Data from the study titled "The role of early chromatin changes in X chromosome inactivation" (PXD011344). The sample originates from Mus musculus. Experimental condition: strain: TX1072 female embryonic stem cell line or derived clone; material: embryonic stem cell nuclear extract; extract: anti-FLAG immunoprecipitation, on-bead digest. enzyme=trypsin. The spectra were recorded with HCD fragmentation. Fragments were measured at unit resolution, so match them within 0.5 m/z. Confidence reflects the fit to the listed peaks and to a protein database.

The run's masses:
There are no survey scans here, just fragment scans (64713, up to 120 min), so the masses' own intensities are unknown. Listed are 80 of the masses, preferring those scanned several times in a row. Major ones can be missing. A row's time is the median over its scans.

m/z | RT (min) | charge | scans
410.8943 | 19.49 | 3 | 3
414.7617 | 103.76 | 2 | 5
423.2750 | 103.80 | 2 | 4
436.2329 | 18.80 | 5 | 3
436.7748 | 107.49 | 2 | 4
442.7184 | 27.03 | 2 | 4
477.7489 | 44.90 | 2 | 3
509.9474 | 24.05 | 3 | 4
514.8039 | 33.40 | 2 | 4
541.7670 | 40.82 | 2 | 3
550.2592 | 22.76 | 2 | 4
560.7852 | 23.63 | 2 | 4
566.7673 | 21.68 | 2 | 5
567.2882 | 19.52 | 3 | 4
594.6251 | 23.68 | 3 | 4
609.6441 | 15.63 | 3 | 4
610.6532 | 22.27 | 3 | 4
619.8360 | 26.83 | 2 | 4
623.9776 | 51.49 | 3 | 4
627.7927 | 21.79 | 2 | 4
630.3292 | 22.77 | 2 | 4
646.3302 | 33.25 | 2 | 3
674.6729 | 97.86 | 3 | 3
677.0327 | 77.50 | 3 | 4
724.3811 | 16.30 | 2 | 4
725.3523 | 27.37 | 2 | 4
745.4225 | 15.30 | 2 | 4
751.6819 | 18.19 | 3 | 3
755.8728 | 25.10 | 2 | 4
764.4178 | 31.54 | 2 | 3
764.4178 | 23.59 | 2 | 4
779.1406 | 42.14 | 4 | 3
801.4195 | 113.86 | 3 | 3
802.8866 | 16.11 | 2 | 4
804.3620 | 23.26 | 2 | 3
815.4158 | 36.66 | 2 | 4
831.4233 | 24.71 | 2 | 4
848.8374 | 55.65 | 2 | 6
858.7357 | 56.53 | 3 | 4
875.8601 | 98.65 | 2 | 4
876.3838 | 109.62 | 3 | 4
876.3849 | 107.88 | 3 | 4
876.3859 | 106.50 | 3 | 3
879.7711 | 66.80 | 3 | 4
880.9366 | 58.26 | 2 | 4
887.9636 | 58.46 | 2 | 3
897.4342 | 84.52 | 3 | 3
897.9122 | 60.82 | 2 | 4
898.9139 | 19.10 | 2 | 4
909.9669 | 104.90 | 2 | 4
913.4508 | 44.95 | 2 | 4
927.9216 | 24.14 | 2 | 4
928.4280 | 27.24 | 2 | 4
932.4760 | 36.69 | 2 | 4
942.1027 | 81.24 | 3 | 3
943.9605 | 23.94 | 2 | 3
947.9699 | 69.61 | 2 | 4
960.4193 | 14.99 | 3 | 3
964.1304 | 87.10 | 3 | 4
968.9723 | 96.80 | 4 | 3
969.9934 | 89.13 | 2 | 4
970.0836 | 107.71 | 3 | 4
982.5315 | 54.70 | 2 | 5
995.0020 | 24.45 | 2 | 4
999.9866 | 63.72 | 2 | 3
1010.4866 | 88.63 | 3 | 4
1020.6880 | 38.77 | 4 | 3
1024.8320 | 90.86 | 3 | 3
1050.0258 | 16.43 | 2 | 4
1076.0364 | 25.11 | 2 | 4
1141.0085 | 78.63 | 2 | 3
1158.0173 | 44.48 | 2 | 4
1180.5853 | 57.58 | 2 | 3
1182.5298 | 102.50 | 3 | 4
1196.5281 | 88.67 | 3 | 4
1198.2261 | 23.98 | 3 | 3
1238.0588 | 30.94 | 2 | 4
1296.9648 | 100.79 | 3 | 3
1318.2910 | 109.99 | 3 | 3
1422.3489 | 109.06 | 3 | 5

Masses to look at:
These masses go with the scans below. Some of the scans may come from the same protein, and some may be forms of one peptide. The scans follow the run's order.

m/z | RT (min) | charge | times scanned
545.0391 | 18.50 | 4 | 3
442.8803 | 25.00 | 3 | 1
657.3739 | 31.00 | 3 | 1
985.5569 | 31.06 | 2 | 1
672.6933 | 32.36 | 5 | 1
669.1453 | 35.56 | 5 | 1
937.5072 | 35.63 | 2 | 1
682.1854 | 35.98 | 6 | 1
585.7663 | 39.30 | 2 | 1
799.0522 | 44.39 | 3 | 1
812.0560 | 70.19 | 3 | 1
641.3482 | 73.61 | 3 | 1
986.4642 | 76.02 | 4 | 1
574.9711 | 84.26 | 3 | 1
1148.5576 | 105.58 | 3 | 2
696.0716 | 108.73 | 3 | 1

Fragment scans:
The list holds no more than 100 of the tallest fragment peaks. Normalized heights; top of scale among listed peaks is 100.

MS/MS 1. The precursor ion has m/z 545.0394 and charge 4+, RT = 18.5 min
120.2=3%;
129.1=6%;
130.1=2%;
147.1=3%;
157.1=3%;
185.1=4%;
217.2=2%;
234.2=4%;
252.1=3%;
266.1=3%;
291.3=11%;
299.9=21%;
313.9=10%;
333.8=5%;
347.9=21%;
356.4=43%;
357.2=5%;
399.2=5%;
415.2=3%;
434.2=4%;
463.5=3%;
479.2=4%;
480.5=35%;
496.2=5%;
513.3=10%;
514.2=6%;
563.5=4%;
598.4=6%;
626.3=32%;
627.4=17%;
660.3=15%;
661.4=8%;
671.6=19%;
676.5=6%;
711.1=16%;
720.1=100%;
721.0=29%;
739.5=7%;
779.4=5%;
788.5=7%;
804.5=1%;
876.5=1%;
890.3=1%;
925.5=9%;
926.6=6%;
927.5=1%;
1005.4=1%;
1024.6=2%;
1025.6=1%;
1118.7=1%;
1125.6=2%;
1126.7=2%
Leading candidate: FNHNLLPSETVHKPELSSK
Estimated confidence: 0.99
Other contenders: none
What each peak is: 147.1 is y1+, 434.2 is y4+, 660.3 is y6+, 788.5 is y7+, 925.5 is y8+, 463.5 is y8++, 1024.6 is y9+, 1125.6 is y10+, 671.6 is y12++, 720.1 is y13++, 480.5 is y13+++, 399.2 is b3+, 513.3 is b4+, 626.3 is b5+, 313.9 is b5++, 739.5 is b6+, 129.1 is y1-H2O+, 711.1 is y13-H2O++, 496.2 is b4-NH3+, 598.4 is a5+, 627.4 is b5+ isotope, 661.4 is y6+ isotope, 926.6 is y8+ isotope, 1025.6 is y9+ isotope

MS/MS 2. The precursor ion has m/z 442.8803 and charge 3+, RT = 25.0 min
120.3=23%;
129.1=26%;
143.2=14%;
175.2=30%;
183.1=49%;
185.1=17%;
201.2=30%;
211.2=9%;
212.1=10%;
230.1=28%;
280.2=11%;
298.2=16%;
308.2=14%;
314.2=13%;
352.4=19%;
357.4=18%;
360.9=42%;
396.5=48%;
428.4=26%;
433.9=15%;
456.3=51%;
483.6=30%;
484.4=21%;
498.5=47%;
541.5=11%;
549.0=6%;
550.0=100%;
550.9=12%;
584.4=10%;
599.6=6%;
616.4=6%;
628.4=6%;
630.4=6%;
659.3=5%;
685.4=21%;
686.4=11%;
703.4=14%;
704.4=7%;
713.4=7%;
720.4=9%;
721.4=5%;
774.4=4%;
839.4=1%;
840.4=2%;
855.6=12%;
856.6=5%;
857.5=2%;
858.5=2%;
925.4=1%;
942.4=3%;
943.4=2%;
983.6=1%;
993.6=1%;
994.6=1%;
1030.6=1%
Leading candidate: EVCGFAPYERR
Estimated confidence: 0.99
Other contenders: none
What each peak is: 175.2 is y1+, 720.4 is y5+, 360.9 is y5++, 396.5 is y6++, 498.5 is y8++, 550.0 is y9++, 599.6 is y10++, 703.4 is y5-NH3+, 774.4 is y6-NH3+, 211.2 is b2-H2O+, 201.2 is a2+, 314.2 is b3-H2O+ or y2-NH3+, 120.3 is immonium F, 721.4 is y5+ isotope

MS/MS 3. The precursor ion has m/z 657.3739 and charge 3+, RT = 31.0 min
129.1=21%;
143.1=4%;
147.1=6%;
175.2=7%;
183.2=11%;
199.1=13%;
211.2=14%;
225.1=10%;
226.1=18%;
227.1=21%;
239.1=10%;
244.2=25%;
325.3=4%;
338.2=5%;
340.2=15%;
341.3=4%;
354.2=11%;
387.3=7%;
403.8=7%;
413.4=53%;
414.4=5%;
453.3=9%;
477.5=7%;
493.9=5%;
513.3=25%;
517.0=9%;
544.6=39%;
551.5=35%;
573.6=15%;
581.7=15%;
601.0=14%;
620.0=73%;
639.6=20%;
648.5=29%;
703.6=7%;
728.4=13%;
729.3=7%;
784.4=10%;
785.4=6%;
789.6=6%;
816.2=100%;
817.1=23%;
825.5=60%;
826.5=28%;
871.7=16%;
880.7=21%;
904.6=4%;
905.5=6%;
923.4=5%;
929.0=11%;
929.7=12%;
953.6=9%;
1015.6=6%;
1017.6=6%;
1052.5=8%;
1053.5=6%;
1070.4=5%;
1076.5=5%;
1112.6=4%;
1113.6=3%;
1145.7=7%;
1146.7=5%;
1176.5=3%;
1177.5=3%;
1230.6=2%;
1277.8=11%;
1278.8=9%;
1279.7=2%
Leading candidate: LPEPQKPQVKPPEDIVR
Estimated confidence: 0.99
Other contenders: none
What each peak is: 175.2 is y1+, 387.3 is y3+, 728.4 is y6+, 825.5 is y7+, 413.4 is y7++, 953.6 is y8+, 477.5 is y8++, 1052.5 is y9+, 1277.8 is y11+, 639.6 is y11++, 703.6 is y12++, 816.2 is y14++, 544.6 is y14+++, 880.7 is y15++, 929.0 is y16++, 620.0 is y16+++, 211.2 is b2+, 340.2 is b3+, 1017.6 is b9+, 1145.7 is b10+, 573.6 is b10++, 871.7 is y15-H2O++, 183.2 is a2+, 729.3 is y6+ isotope, 826.5 is y7+ isotope, 1053.5 is y9+ isotope, 1146.7 is b10+ isotope, 1278.8 is y11+ isotope

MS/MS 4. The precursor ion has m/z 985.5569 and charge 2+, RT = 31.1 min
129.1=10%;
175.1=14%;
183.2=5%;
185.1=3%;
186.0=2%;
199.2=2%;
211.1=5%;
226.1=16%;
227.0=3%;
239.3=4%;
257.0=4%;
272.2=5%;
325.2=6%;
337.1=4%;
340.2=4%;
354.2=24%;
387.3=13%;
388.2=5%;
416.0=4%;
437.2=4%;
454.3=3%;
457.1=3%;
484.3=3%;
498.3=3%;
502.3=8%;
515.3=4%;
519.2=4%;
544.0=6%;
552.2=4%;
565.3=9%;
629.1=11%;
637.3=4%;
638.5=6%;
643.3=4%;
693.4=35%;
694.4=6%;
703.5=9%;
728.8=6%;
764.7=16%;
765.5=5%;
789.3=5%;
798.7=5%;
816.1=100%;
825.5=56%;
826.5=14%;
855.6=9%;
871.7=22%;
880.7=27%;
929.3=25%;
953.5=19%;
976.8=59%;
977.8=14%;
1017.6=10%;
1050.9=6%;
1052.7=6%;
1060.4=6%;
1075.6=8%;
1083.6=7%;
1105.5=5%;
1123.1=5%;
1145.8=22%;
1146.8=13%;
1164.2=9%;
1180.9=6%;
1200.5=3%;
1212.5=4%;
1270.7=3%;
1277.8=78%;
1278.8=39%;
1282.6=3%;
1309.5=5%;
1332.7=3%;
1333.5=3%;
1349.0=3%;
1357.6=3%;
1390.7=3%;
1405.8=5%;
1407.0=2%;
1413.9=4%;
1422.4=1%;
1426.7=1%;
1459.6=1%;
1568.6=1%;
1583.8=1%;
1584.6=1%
Same neutral mass as scan 3, at another charge and at about the same time. Shared peaks include scan 3's y7+, y8+, y9+, y11+, y12++, y14++, y15++ and y16++.
Leading candidate: LPEPQKPQVKPPEDIVR
Estimated confidence: 0.99
Other contenders: none
What each peak is: 175.1 is y1+, 387.3 is y3+, 502.3 is y4+, 825.5 is y7+, 953.5 is y8+, 1052.7 is y9+, 1277.8 is y11+, 1405.8 is y12+, 703.5 is y12++, 816.1 is y14++, 880.7 is y15++, 929.3 is y16++, 211.1 is b2+, 340.2 is b3+, 437.2 is b4+, 565.3 is b5+, 693.4 is b6+, 1017.6 is b9+, 1145.8 is b10+, 1583.8 is b14+, 484.3 is y4-H2O+, 871.7 is y15-H2O++, 183.2 is a2+, 976.8 is precursor-H2O++, 694.4 is b6+ isotope, 826.5 is y7+ isotope, 1146.8 is b10+ isotope, 1278.8 is y11+ isotope

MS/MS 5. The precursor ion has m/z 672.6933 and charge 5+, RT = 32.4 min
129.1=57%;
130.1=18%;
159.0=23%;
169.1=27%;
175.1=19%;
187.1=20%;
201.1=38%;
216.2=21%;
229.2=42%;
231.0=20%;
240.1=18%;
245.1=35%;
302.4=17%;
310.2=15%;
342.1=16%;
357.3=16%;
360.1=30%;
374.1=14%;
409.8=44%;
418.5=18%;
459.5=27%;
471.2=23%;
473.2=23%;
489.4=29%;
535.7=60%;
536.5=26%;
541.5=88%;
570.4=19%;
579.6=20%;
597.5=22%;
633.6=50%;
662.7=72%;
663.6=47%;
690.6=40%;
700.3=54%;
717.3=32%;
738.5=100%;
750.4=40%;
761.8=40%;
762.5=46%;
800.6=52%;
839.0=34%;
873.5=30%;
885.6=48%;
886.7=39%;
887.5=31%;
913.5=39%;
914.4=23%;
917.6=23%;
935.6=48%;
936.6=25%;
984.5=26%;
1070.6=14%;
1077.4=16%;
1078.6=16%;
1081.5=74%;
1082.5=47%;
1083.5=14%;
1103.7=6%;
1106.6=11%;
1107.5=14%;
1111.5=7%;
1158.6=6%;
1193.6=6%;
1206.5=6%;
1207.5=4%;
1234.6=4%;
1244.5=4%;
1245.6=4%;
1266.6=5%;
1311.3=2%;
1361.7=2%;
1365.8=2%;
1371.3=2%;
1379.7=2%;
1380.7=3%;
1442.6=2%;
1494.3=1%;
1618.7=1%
Leading candidate: no reliable match

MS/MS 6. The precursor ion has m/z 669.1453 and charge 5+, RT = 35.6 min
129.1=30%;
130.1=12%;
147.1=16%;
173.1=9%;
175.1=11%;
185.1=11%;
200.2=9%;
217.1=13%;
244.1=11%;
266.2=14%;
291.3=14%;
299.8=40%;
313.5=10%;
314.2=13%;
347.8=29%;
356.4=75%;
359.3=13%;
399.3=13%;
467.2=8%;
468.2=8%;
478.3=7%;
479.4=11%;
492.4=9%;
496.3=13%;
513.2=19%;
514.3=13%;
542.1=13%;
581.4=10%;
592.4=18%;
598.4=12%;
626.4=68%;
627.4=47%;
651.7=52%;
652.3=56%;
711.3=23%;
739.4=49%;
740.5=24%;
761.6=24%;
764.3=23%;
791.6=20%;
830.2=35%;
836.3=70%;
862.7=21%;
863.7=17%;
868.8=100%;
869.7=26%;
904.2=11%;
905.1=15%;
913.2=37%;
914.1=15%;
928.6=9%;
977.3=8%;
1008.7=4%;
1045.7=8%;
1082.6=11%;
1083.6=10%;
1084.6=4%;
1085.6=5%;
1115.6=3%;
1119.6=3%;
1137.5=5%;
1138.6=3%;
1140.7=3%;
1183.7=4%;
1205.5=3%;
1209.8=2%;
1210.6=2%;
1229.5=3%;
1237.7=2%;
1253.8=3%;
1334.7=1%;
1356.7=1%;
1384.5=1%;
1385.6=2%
Compared with scan 1, the neutral mass is about 1164.56 Da heavier. Recurring here: that scan's b3+, b4+, b5+, b6+ and y1+. Shifted by that mass, divided by the ion's charge: scan 1's y8++ to 1045.7 (y18++ here), y12++ to 1253.8 (y22++ here), y13+++ to 868.8 (y23+++ here).
Leading candidate: FNHNLLPSETVHKPELSSKTPTS[+79.9663]PKTLMK
Estimated confidence: 0.80
Other contenders: FNHNLLPSETVHKPELSSKTPT[+79.9663]SPKTLMK [0.05]; FNHNLLPSETVHKPELSSKT[+79.9663]PTSPKTLMK [0.05]
Positional isomers that this scan does not fully resolve.
What each peak is (first sequence): 147.1 is y1+, 492.4 is y4+, 359.3 is y6++, 1082.6 is y9+, 1183.7 is y10+, 592.4 is y10++, 913.2 is y16++, 977.3 is y17++, 651.7 is y17+++, 1045.7 is y18++, 764.3 is y20+++, 1253.8 is y22++, 868.8 is y23+++, 399.3 is b3+, 200.2 is b3++, 513.2 is b4+, 626.4 is b5+, 739.4 is b6+, 1229.5 is b22++, 129.1 is y1-H2O+, 1085.6 is y10-H3PO4+, 904.2 is y16-H2O++, 244.1 is b2-H2O+, 496.3 is b4-NH3+, 836.3 is y22+++ or b7+, 740.5 is b6+ isotope

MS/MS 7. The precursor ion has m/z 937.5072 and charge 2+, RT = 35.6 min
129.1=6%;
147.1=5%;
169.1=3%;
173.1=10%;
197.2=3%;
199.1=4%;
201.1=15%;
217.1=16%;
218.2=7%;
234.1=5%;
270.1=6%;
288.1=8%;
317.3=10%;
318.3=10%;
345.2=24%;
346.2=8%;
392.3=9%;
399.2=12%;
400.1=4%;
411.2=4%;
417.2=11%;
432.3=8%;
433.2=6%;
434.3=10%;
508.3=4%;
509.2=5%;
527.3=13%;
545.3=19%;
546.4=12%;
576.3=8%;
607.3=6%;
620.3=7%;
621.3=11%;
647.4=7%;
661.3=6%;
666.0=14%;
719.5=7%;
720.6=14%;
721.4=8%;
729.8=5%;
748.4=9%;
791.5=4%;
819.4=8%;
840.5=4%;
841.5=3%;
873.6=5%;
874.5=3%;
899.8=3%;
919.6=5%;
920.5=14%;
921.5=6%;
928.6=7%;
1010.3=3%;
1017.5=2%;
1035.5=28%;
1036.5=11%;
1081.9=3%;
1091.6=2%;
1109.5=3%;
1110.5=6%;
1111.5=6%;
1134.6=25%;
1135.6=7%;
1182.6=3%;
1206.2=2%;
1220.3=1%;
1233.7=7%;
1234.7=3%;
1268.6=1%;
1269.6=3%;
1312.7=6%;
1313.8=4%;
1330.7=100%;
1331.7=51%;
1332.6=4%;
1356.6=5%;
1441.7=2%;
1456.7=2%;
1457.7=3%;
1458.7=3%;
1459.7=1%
Leading candidate: no reliable match

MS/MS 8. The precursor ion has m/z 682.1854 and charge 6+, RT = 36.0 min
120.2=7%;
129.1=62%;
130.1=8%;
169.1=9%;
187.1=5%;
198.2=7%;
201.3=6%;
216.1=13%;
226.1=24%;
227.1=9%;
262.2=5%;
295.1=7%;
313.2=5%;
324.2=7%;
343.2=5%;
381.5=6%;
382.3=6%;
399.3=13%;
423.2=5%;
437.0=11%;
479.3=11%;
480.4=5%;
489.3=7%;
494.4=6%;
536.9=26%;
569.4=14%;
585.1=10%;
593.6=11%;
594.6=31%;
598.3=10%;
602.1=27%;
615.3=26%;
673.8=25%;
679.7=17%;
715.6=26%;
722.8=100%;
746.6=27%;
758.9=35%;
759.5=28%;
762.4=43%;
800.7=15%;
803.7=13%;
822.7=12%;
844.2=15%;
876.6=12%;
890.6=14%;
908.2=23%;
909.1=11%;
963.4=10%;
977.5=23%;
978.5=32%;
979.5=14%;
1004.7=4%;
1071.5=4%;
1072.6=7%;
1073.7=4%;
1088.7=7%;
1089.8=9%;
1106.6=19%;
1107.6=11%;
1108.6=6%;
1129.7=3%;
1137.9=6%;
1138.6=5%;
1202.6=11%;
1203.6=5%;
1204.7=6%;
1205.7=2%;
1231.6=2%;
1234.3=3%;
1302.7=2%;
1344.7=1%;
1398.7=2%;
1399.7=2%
Leading candidate: KDVNDTASFKPPEVASKPPGASLAGPKPVPQSQFSEHDK
Estimated confidence: 0.99
Other contenders: none
What each peak is: 262.2 is y2+, 399.3 is y3+, 615.3 is y5+, 762.4 is y6+, 890.6 is y7+, 977.5 is y8+, 489.3 is y8++, 1202.6 is y10+, 1398.7 is y12+, 876.6 is y16++, 1137.9 is y22++, 758.9 is y22+++, 343.2 is b3+, 978.5 is b9+, 1106.6 is b10+, 715.6 is b13++, 800.7 is b15++, 844.2 is b16++, 908.2 is b17++, 1204.7 is b24++, 822.7 is b25+++, 129.1 is y1-H2O+, 598.3 is y5-NH3+, 226.1 is b2-H2O+, 216.1 is a2+, 602.1 is y10++ or b11++, 120.2 is immonium F, 979.5 is b9+ isotope, 1107.6 is b10+ isotope, 1399.7 is y12+ isotope

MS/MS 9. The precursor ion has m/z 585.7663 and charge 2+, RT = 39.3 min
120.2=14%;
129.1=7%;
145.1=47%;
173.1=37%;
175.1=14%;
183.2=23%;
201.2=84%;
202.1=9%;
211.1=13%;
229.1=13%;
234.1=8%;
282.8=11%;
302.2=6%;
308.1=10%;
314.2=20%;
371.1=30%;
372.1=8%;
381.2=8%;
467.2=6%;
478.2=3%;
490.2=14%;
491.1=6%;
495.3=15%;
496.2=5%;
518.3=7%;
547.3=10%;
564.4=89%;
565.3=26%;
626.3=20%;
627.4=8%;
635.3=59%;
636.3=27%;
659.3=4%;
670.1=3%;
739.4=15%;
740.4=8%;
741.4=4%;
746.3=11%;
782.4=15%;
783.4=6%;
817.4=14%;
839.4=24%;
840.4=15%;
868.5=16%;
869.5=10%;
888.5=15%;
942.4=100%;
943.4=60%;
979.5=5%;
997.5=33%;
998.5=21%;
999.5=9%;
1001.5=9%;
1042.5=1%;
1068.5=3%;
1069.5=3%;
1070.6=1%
Leading candidate: EVCGFAPYER
Estimated confidence: 0.99
Other contenders: none
What each peak is: 175.1 is y1+, 467.2 is y3+, 564.4 is y4+, 635.3 is y5+, 782.4 is y6+, 839.4 is y7+, 942.4 is y8+, 229.1 is b2+, 547.3 is y4-NH3+, 211.1 is b2-H2O+, 314.2 is b3-H2O+, 371.1 is b4-H2O+, 518.3 is b5-H2O+, 201.2 is a2+, 120.2 is immonium F, 565.3 is y4+ isotope, 636.3 is y5+ isotope, 783.4 is y6+ isotope, 840.4 is y7+ isotope, 943.4 is y8+ isotope

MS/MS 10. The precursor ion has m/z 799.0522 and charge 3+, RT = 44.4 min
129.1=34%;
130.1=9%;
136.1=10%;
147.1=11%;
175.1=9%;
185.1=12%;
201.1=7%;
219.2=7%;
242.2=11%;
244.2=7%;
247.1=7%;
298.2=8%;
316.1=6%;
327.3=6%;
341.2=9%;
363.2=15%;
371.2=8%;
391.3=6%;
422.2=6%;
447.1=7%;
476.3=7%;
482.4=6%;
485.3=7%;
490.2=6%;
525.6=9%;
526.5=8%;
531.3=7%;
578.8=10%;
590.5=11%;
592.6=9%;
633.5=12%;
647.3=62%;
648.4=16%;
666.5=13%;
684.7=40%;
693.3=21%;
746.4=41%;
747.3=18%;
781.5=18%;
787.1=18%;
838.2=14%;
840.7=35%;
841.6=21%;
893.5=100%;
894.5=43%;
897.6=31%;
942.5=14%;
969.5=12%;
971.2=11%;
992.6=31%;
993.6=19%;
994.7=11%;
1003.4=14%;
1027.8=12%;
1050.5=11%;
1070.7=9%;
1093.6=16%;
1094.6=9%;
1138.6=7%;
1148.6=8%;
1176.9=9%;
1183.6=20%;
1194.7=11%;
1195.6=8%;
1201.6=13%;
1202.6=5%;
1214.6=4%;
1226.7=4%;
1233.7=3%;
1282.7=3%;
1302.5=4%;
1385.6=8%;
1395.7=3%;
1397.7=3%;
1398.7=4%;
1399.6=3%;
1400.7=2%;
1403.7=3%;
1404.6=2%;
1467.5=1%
Leading candidate: LKENDENCGPTTTVFVGNISEK
Estimated confidence: 0.99
Other contenders: none
What each peak is: 147.1 is y1+, 363.2 is y3+, 476.3 is y4+, 590.5 is y5+, 647.3 is y6+, 746.4 is y7+, 893.5 is y8+, 992.6 is y9+, 1093.6 is y10+, 1194.7 is y11+, 242.2 is b2+, 371.2 is b3+, 485.3 is b4+, 422.2 is b7++, 1003.4 is b9+, 1201.6 is b11+, 1302.5 is b12+, 1403.7 is b13+, 129.1 is y1-H2O+, 1183.6 is b11-H2O+, 1385.6 is b13-H2O+, 693.3 is b13-H2O++, 747.3 is y7+ isotope, 894.5 is y8+ isotope, 993.6 is y9+ isotope, 1094.6 is y10+ isotope, 1195.6 is y11+ isotope, 1202.6 is b11+ isotope, 1404.6 is b13+ isotope

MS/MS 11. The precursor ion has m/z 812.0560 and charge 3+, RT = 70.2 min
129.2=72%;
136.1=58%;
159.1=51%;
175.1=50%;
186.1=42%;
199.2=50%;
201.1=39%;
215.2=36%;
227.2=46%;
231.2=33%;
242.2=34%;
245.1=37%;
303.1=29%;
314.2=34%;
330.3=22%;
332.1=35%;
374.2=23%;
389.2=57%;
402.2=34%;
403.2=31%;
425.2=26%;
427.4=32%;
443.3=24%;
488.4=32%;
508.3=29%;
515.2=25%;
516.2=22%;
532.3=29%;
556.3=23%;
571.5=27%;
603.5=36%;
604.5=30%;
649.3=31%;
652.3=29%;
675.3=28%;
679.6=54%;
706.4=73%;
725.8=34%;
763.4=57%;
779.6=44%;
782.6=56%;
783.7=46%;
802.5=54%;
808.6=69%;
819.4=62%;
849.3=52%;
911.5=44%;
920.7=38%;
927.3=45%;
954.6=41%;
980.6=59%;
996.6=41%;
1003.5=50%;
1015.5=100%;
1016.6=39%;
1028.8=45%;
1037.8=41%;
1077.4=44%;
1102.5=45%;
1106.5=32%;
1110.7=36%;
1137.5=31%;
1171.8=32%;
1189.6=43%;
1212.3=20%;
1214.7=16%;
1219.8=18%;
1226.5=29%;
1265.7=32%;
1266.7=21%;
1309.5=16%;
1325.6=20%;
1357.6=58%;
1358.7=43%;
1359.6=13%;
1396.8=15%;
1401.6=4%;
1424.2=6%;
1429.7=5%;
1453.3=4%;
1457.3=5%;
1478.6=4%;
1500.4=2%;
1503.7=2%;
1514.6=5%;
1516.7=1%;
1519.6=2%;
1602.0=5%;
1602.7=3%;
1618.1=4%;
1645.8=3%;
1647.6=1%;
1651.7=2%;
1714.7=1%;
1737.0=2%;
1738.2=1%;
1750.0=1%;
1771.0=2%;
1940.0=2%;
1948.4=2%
Leading candidate: VMTIPYQPM[+15.9949]PASSPVICAGGQDR
Estimated confidence: 0.95
Other contenders: none
What each peak is: 175.1 is y1+, 532.3 is y5+, 603.5 is y6+, 706.4 is y7+, 819.4 is y8+, 1015.5 is y10+, 508.3 is y10++, 1189.6 is y12+, 1357.6 is y14+, 679.6 is y14++, 231.2 is b2+, 332.1 is b3+, 1077.4 is b9+, 1516.7 is b14+, 808.6 is b15++, 980.6 is b19++, 515.2 is y5-NH3+, 1401.6 is b13-H2O+, 1102.5 is y11+ or y21++, 136.1 is immonium Y, 1016.6 is y10+ isotope, 1358.7 is y14+ isotope

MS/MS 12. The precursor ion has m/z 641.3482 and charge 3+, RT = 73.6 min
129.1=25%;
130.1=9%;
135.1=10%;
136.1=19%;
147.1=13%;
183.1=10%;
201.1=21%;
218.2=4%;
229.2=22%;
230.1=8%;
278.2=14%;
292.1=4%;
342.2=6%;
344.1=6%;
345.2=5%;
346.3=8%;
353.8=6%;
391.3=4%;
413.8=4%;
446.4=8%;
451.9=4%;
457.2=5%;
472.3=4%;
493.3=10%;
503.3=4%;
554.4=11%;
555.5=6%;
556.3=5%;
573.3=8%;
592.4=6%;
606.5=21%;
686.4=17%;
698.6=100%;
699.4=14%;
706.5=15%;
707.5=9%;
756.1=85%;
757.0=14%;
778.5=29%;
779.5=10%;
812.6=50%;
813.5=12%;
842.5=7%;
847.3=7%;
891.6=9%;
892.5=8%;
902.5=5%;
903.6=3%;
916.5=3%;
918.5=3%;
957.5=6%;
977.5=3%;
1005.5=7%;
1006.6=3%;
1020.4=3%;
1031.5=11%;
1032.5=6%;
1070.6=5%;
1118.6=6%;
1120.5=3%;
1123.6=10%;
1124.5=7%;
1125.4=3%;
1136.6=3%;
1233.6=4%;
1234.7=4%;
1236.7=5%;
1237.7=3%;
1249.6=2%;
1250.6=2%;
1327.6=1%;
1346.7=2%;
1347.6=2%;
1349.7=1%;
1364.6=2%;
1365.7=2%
Leading candidate: TKDDIIICEIGEVFKAK
Estimated confidence: 0.99
Other contenders: none
What each peak is: 147.1 is y1+, 218.2 is y2+, 346.3 is y3+, 493.3 is y4+, 592.4 is y5+, 778.5 is y7+, 891.6 is y8+, 446.4 is y8++, 1123.6 is y10+, 1236.7 is y11+, 1349.7 is y12+, 345.2 is b3+, 573.3 is b5+, 686.4 is b6+, 902.5 is b8+, 451.9 is b8++, 1031.5 is b9+, 129.1 is y1-H2O+, 201.1 is y2-NH3+, 278.2 is b5-H2O++, 706.5 is b13-H2O++, 779.5 is y7+ isotope, 903.6 is b8+ isotope, 1032.5 is b9+ isotope, 1124.5 is y10+ isotope, 1237.7 is y11+ isotope

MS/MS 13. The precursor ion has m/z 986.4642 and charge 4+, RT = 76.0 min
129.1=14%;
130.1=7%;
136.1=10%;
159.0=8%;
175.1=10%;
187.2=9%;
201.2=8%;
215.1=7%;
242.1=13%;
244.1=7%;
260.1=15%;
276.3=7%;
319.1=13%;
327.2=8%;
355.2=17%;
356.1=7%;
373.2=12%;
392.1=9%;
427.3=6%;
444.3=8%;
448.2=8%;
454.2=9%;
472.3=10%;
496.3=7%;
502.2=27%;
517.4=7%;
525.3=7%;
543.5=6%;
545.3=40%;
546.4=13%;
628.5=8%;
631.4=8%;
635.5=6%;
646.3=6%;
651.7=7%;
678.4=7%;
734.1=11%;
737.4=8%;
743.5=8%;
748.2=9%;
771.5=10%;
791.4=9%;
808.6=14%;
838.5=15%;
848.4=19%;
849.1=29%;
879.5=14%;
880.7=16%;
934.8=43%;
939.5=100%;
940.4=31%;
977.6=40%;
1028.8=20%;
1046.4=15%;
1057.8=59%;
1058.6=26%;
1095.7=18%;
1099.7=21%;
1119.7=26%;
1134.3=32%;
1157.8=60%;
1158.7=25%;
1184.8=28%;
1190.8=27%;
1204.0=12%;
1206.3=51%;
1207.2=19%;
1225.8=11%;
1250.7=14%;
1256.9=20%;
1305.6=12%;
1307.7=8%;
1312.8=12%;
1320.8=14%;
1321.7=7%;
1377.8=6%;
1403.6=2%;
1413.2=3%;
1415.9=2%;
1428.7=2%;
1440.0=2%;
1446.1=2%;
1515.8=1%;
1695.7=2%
Leading candidate: SATIVADLSETTIQ[+0.9840]TPDGEERLGGEAHSMVWDPSGER
Estimated confidence: 0.45
Other contenders: SATIVADLSETTIQTPDGEERLGGEAHSMVWDPSGER at M+1 [0.20]; anything else [0.35]
What each peak is (first sequence): 175.1 is y1+, 448.2 is y4+, 545.3 is y5+, 1157.8 is y21++, 1206.3 is y22++, 1256.9 is y23++, 1377.8 is y25++, 1134.3 is y31+++, 260.1 is b3+, 373.2 is b4+, 187.2 is b4++, 472.3 is b5+, 543.5 is b6+, 771.5 is b8+, 242.1 is b3-H2O+, 355.2 is b4-H2O+, 454.2 is b5-H2O+, 525.3 is b6-H2O+, 1515.8 is b15-NH3+, 444.3 is a5+, 743.5 is a8+, 1403.6 is a14+, 546.4 is y5+ isotope

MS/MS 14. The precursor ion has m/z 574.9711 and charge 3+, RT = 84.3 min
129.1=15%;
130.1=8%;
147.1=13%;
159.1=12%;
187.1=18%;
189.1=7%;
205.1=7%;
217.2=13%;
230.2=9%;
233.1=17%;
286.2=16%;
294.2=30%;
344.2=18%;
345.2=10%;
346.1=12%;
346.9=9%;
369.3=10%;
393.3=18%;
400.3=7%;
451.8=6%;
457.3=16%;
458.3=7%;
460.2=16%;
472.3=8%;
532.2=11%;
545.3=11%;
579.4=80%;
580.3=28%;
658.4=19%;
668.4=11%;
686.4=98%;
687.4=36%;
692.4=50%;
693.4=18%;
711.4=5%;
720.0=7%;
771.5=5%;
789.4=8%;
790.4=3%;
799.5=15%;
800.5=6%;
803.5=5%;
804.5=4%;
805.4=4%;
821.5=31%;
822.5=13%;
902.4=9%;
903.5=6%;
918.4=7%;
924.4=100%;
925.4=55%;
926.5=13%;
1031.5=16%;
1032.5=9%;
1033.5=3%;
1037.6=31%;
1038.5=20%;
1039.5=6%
Relative to scan 12, the neutral mass is about 199.13 Da lighter. Recurring here: that scan's b6+, b8+, b8++, b9+ and y1+. Shifted by that mass: that scan's y4+ to 294.2 (y2+ here), y5+ to 393.3 (y3+ here), y7+ to 579.4 (y5+ here), y8+ to 692.4 (y6+ here), y10+ to 924.4 (y8+ here).
Leading candidate: TKDDIIICEIGEVFK
Estimated confidence: 0.99
Other contenders: none
What each peak is: 147.1 is y1+, 294.2 is y2+, 393.3 is y3+, 579.4 is y5+, 692.4 is y6+, 821.5 is y7+, 924.4 is y8+, 1037.6 is y9+, 230.2 is b2+, 460.2 is b4+, 686.4 is b6+, 799.5 is b7+, 400.3 is b7++, 902.4 is b8+, 451.8 is b8++, 1031.5 is b9+, 129.1 is y1-H2O+, 803.5 is y7-H2O+, 668.4 is b6-H2O+, 545.3 is a5+, 658.4 is a6+, 580.3 is y5+ isotope, 687.4 is b6+ isotope, 693.4 is y6+ isotope, 800.5 is b7+ isotope, 822.5 is y7+ isotope, 903.5 is b8+ isotope, 925.4 is y8+ isotope, 1032.5 is b9+ isotope, 1038.5 is y9+ isotope

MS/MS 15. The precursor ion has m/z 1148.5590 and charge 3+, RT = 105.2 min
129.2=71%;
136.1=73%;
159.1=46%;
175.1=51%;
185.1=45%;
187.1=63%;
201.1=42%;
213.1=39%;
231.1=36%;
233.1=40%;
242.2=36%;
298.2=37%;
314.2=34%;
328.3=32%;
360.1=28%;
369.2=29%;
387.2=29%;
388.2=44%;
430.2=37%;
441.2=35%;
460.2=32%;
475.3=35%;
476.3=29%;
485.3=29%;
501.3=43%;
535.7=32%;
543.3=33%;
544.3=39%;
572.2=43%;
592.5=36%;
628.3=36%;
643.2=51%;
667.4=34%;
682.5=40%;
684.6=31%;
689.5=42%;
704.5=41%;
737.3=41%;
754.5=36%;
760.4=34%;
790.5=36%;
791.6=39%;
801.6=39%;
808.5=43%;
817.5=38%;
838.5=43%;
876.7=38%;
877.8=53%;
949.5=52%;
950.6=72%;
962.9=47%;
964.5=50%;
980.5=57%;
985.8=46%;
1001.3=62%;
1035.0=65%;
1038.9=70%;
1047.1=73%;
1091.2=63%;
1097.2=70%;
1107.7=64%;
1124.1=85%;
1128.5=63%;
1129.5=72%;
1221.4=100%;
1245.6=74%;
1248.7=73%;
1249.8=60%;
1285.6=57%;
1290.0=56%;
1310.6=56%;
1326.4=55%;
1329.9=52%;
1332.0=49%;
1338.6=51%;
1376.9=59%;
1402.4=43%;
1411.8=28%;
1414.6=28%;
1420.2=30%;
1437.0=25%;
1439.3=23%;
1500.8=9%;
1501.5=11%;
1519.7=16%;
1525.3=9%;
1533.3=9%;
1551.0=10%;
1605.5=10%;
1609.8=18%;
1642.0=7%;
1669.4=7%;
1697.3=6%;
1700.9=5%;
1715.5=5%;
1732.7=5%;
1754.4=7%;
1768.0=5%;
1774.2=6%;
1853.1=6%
Leading candidate: no reliable match

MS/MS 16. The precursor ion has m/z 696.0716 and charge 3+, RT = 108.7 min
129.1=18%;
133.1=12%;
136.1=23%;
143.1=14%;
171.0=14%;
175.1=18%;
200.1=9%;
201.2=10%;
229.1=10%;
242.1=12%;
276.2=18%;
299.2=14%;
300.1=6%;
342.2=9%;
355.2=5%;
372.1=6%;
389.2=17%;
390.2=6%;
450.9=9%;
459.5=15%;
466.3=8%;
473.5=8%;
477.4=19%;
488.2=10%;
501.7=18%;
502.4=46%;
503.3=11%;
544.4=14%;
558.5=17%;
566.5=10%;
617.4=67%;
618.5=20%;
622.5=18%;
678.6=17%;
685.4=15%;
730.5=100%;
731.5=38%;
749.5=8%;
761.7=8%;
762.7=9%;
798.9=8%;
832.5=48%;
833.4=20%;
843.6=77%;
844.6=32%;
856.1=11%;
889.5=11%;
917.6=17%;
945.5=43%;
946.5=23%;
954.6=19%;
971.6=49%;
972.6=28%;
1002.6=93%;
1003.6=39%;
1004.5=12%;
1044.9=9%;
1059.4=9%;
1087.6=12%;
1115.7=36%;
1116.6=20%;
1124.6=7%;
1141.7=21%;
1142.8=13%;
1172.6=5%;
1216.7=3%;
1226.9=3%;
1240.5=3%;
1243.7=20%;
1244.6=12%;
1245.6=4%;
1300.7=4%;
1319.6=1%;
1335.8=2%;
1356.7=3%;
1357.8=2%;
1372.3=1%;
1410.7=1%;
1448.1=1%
Leading candidate: AQLRSEFIGLQLLDILTR
Estimated confidence: 0.99
Other contenders: none
What each peak is: 175.1 is y1+, 276.2 is y2+, 389.2 is y3+, 502.4 is y4+, 617.4 is y5+, 730.5 is y6+, 843.6 is y7+, 971.6 is y8+, 1141.7 is y10+, 200.1 is b2+, 685.4 is b6+, 832.5 is b7+, 945.5 is b8+, 473.5 is b8++, 1002.6 is b9+, 501.7 is b9++, 1115.7 is b10+, 558.5 is b10++, 1243.7 is b11+, 622.5 is b11++, 1356.7 is b12+, 954.6 is y8-NH3+, 917.6 is a8+, 390.2 is y3+ isotope, 503.3 is y4+ isotope, 618.5 is y5+ isotope, 731.5 is y6+ isotope, 833.4 is b7+ isotope, 844.6 is y7+ isotope, 946.5 is b8+ isotope, 972.6 is y8+ isotope, 1003.6 is b9+ isotope, 1116.6 is b10+ isotope, 1142.8 is y10+ isotope, 1244.6 is b11+ isotope, 1357.8 is b12+ isotope

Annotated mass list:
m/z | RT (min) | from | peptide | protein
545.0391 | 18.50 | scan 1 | FNHNLLPSETVHKPELSSK | Tjp1
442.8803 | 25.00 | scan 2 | EVCGFAPYERR | Rpl36
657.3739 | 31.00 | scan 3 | LPEPQKPQVKPPEDIVR | Tjp1
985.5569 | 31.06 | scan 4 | LPEPQKPQVKPPEDIVR | Tjp1
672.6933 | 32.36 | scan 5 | unassigned | -
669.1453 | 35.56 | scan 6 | FNHNLLPSETVHKPELSSKTPTS[+79.9663]PKTLMK (site uncertain) | Tjp1
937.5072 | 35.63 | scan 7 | unassigned | -
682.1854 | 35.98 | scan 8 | KDVNDTASFKPPEVASKPPGASLAGPKPVPQSQFSEHDK | Tjp1
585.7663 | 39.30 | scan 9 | EVCGFAPYER | Rpl36
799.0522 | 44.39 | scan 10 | LKENDENCGPTTTVFVGNISEK | Rbm25
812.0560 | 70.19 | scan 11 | VMTIPYQPM[+15.9949]PASSPVICAGGQDR | Pcbp1
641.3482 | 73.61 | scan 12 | TKDDIIICEIGEVFKAK | Samm50
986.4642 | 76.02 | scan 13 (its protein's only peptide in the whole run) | SATIVADLSETTIQ[+0.9840]TPDGEERLGGEAHSMVWDPSGER (only a guess) | Aaas, if the peptide is right (rests on one peptide)
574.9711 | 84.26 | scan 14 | TKDDIIICEIGEVFK | Samm50
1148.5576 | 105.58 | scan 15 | unassigned | -
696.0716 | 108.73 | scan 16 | AQLRSEFIGLQLLDILTR | Inf2

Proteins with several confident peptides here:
- Scans 1, 3, 4, 6 and 8: 4 peptides of Tight junction protein 1 (Tjp1, P39447). These scans cover residues 1282-1320, 1325-1341 and 1545-1573 of its 1745 residues.
- Scans 2 and 9: 2 peptides of Large ribosomal subunit protein eL36 (Rpl36, P47964). These scans cover residues 46-56 of its 105 residues.
- Scans 12 and 14: 2 peptides of Sorting and assembly machinery component 50 homolog (Samm50, Q8BGH2). These scans cover residues 58-74 of its 469 residues.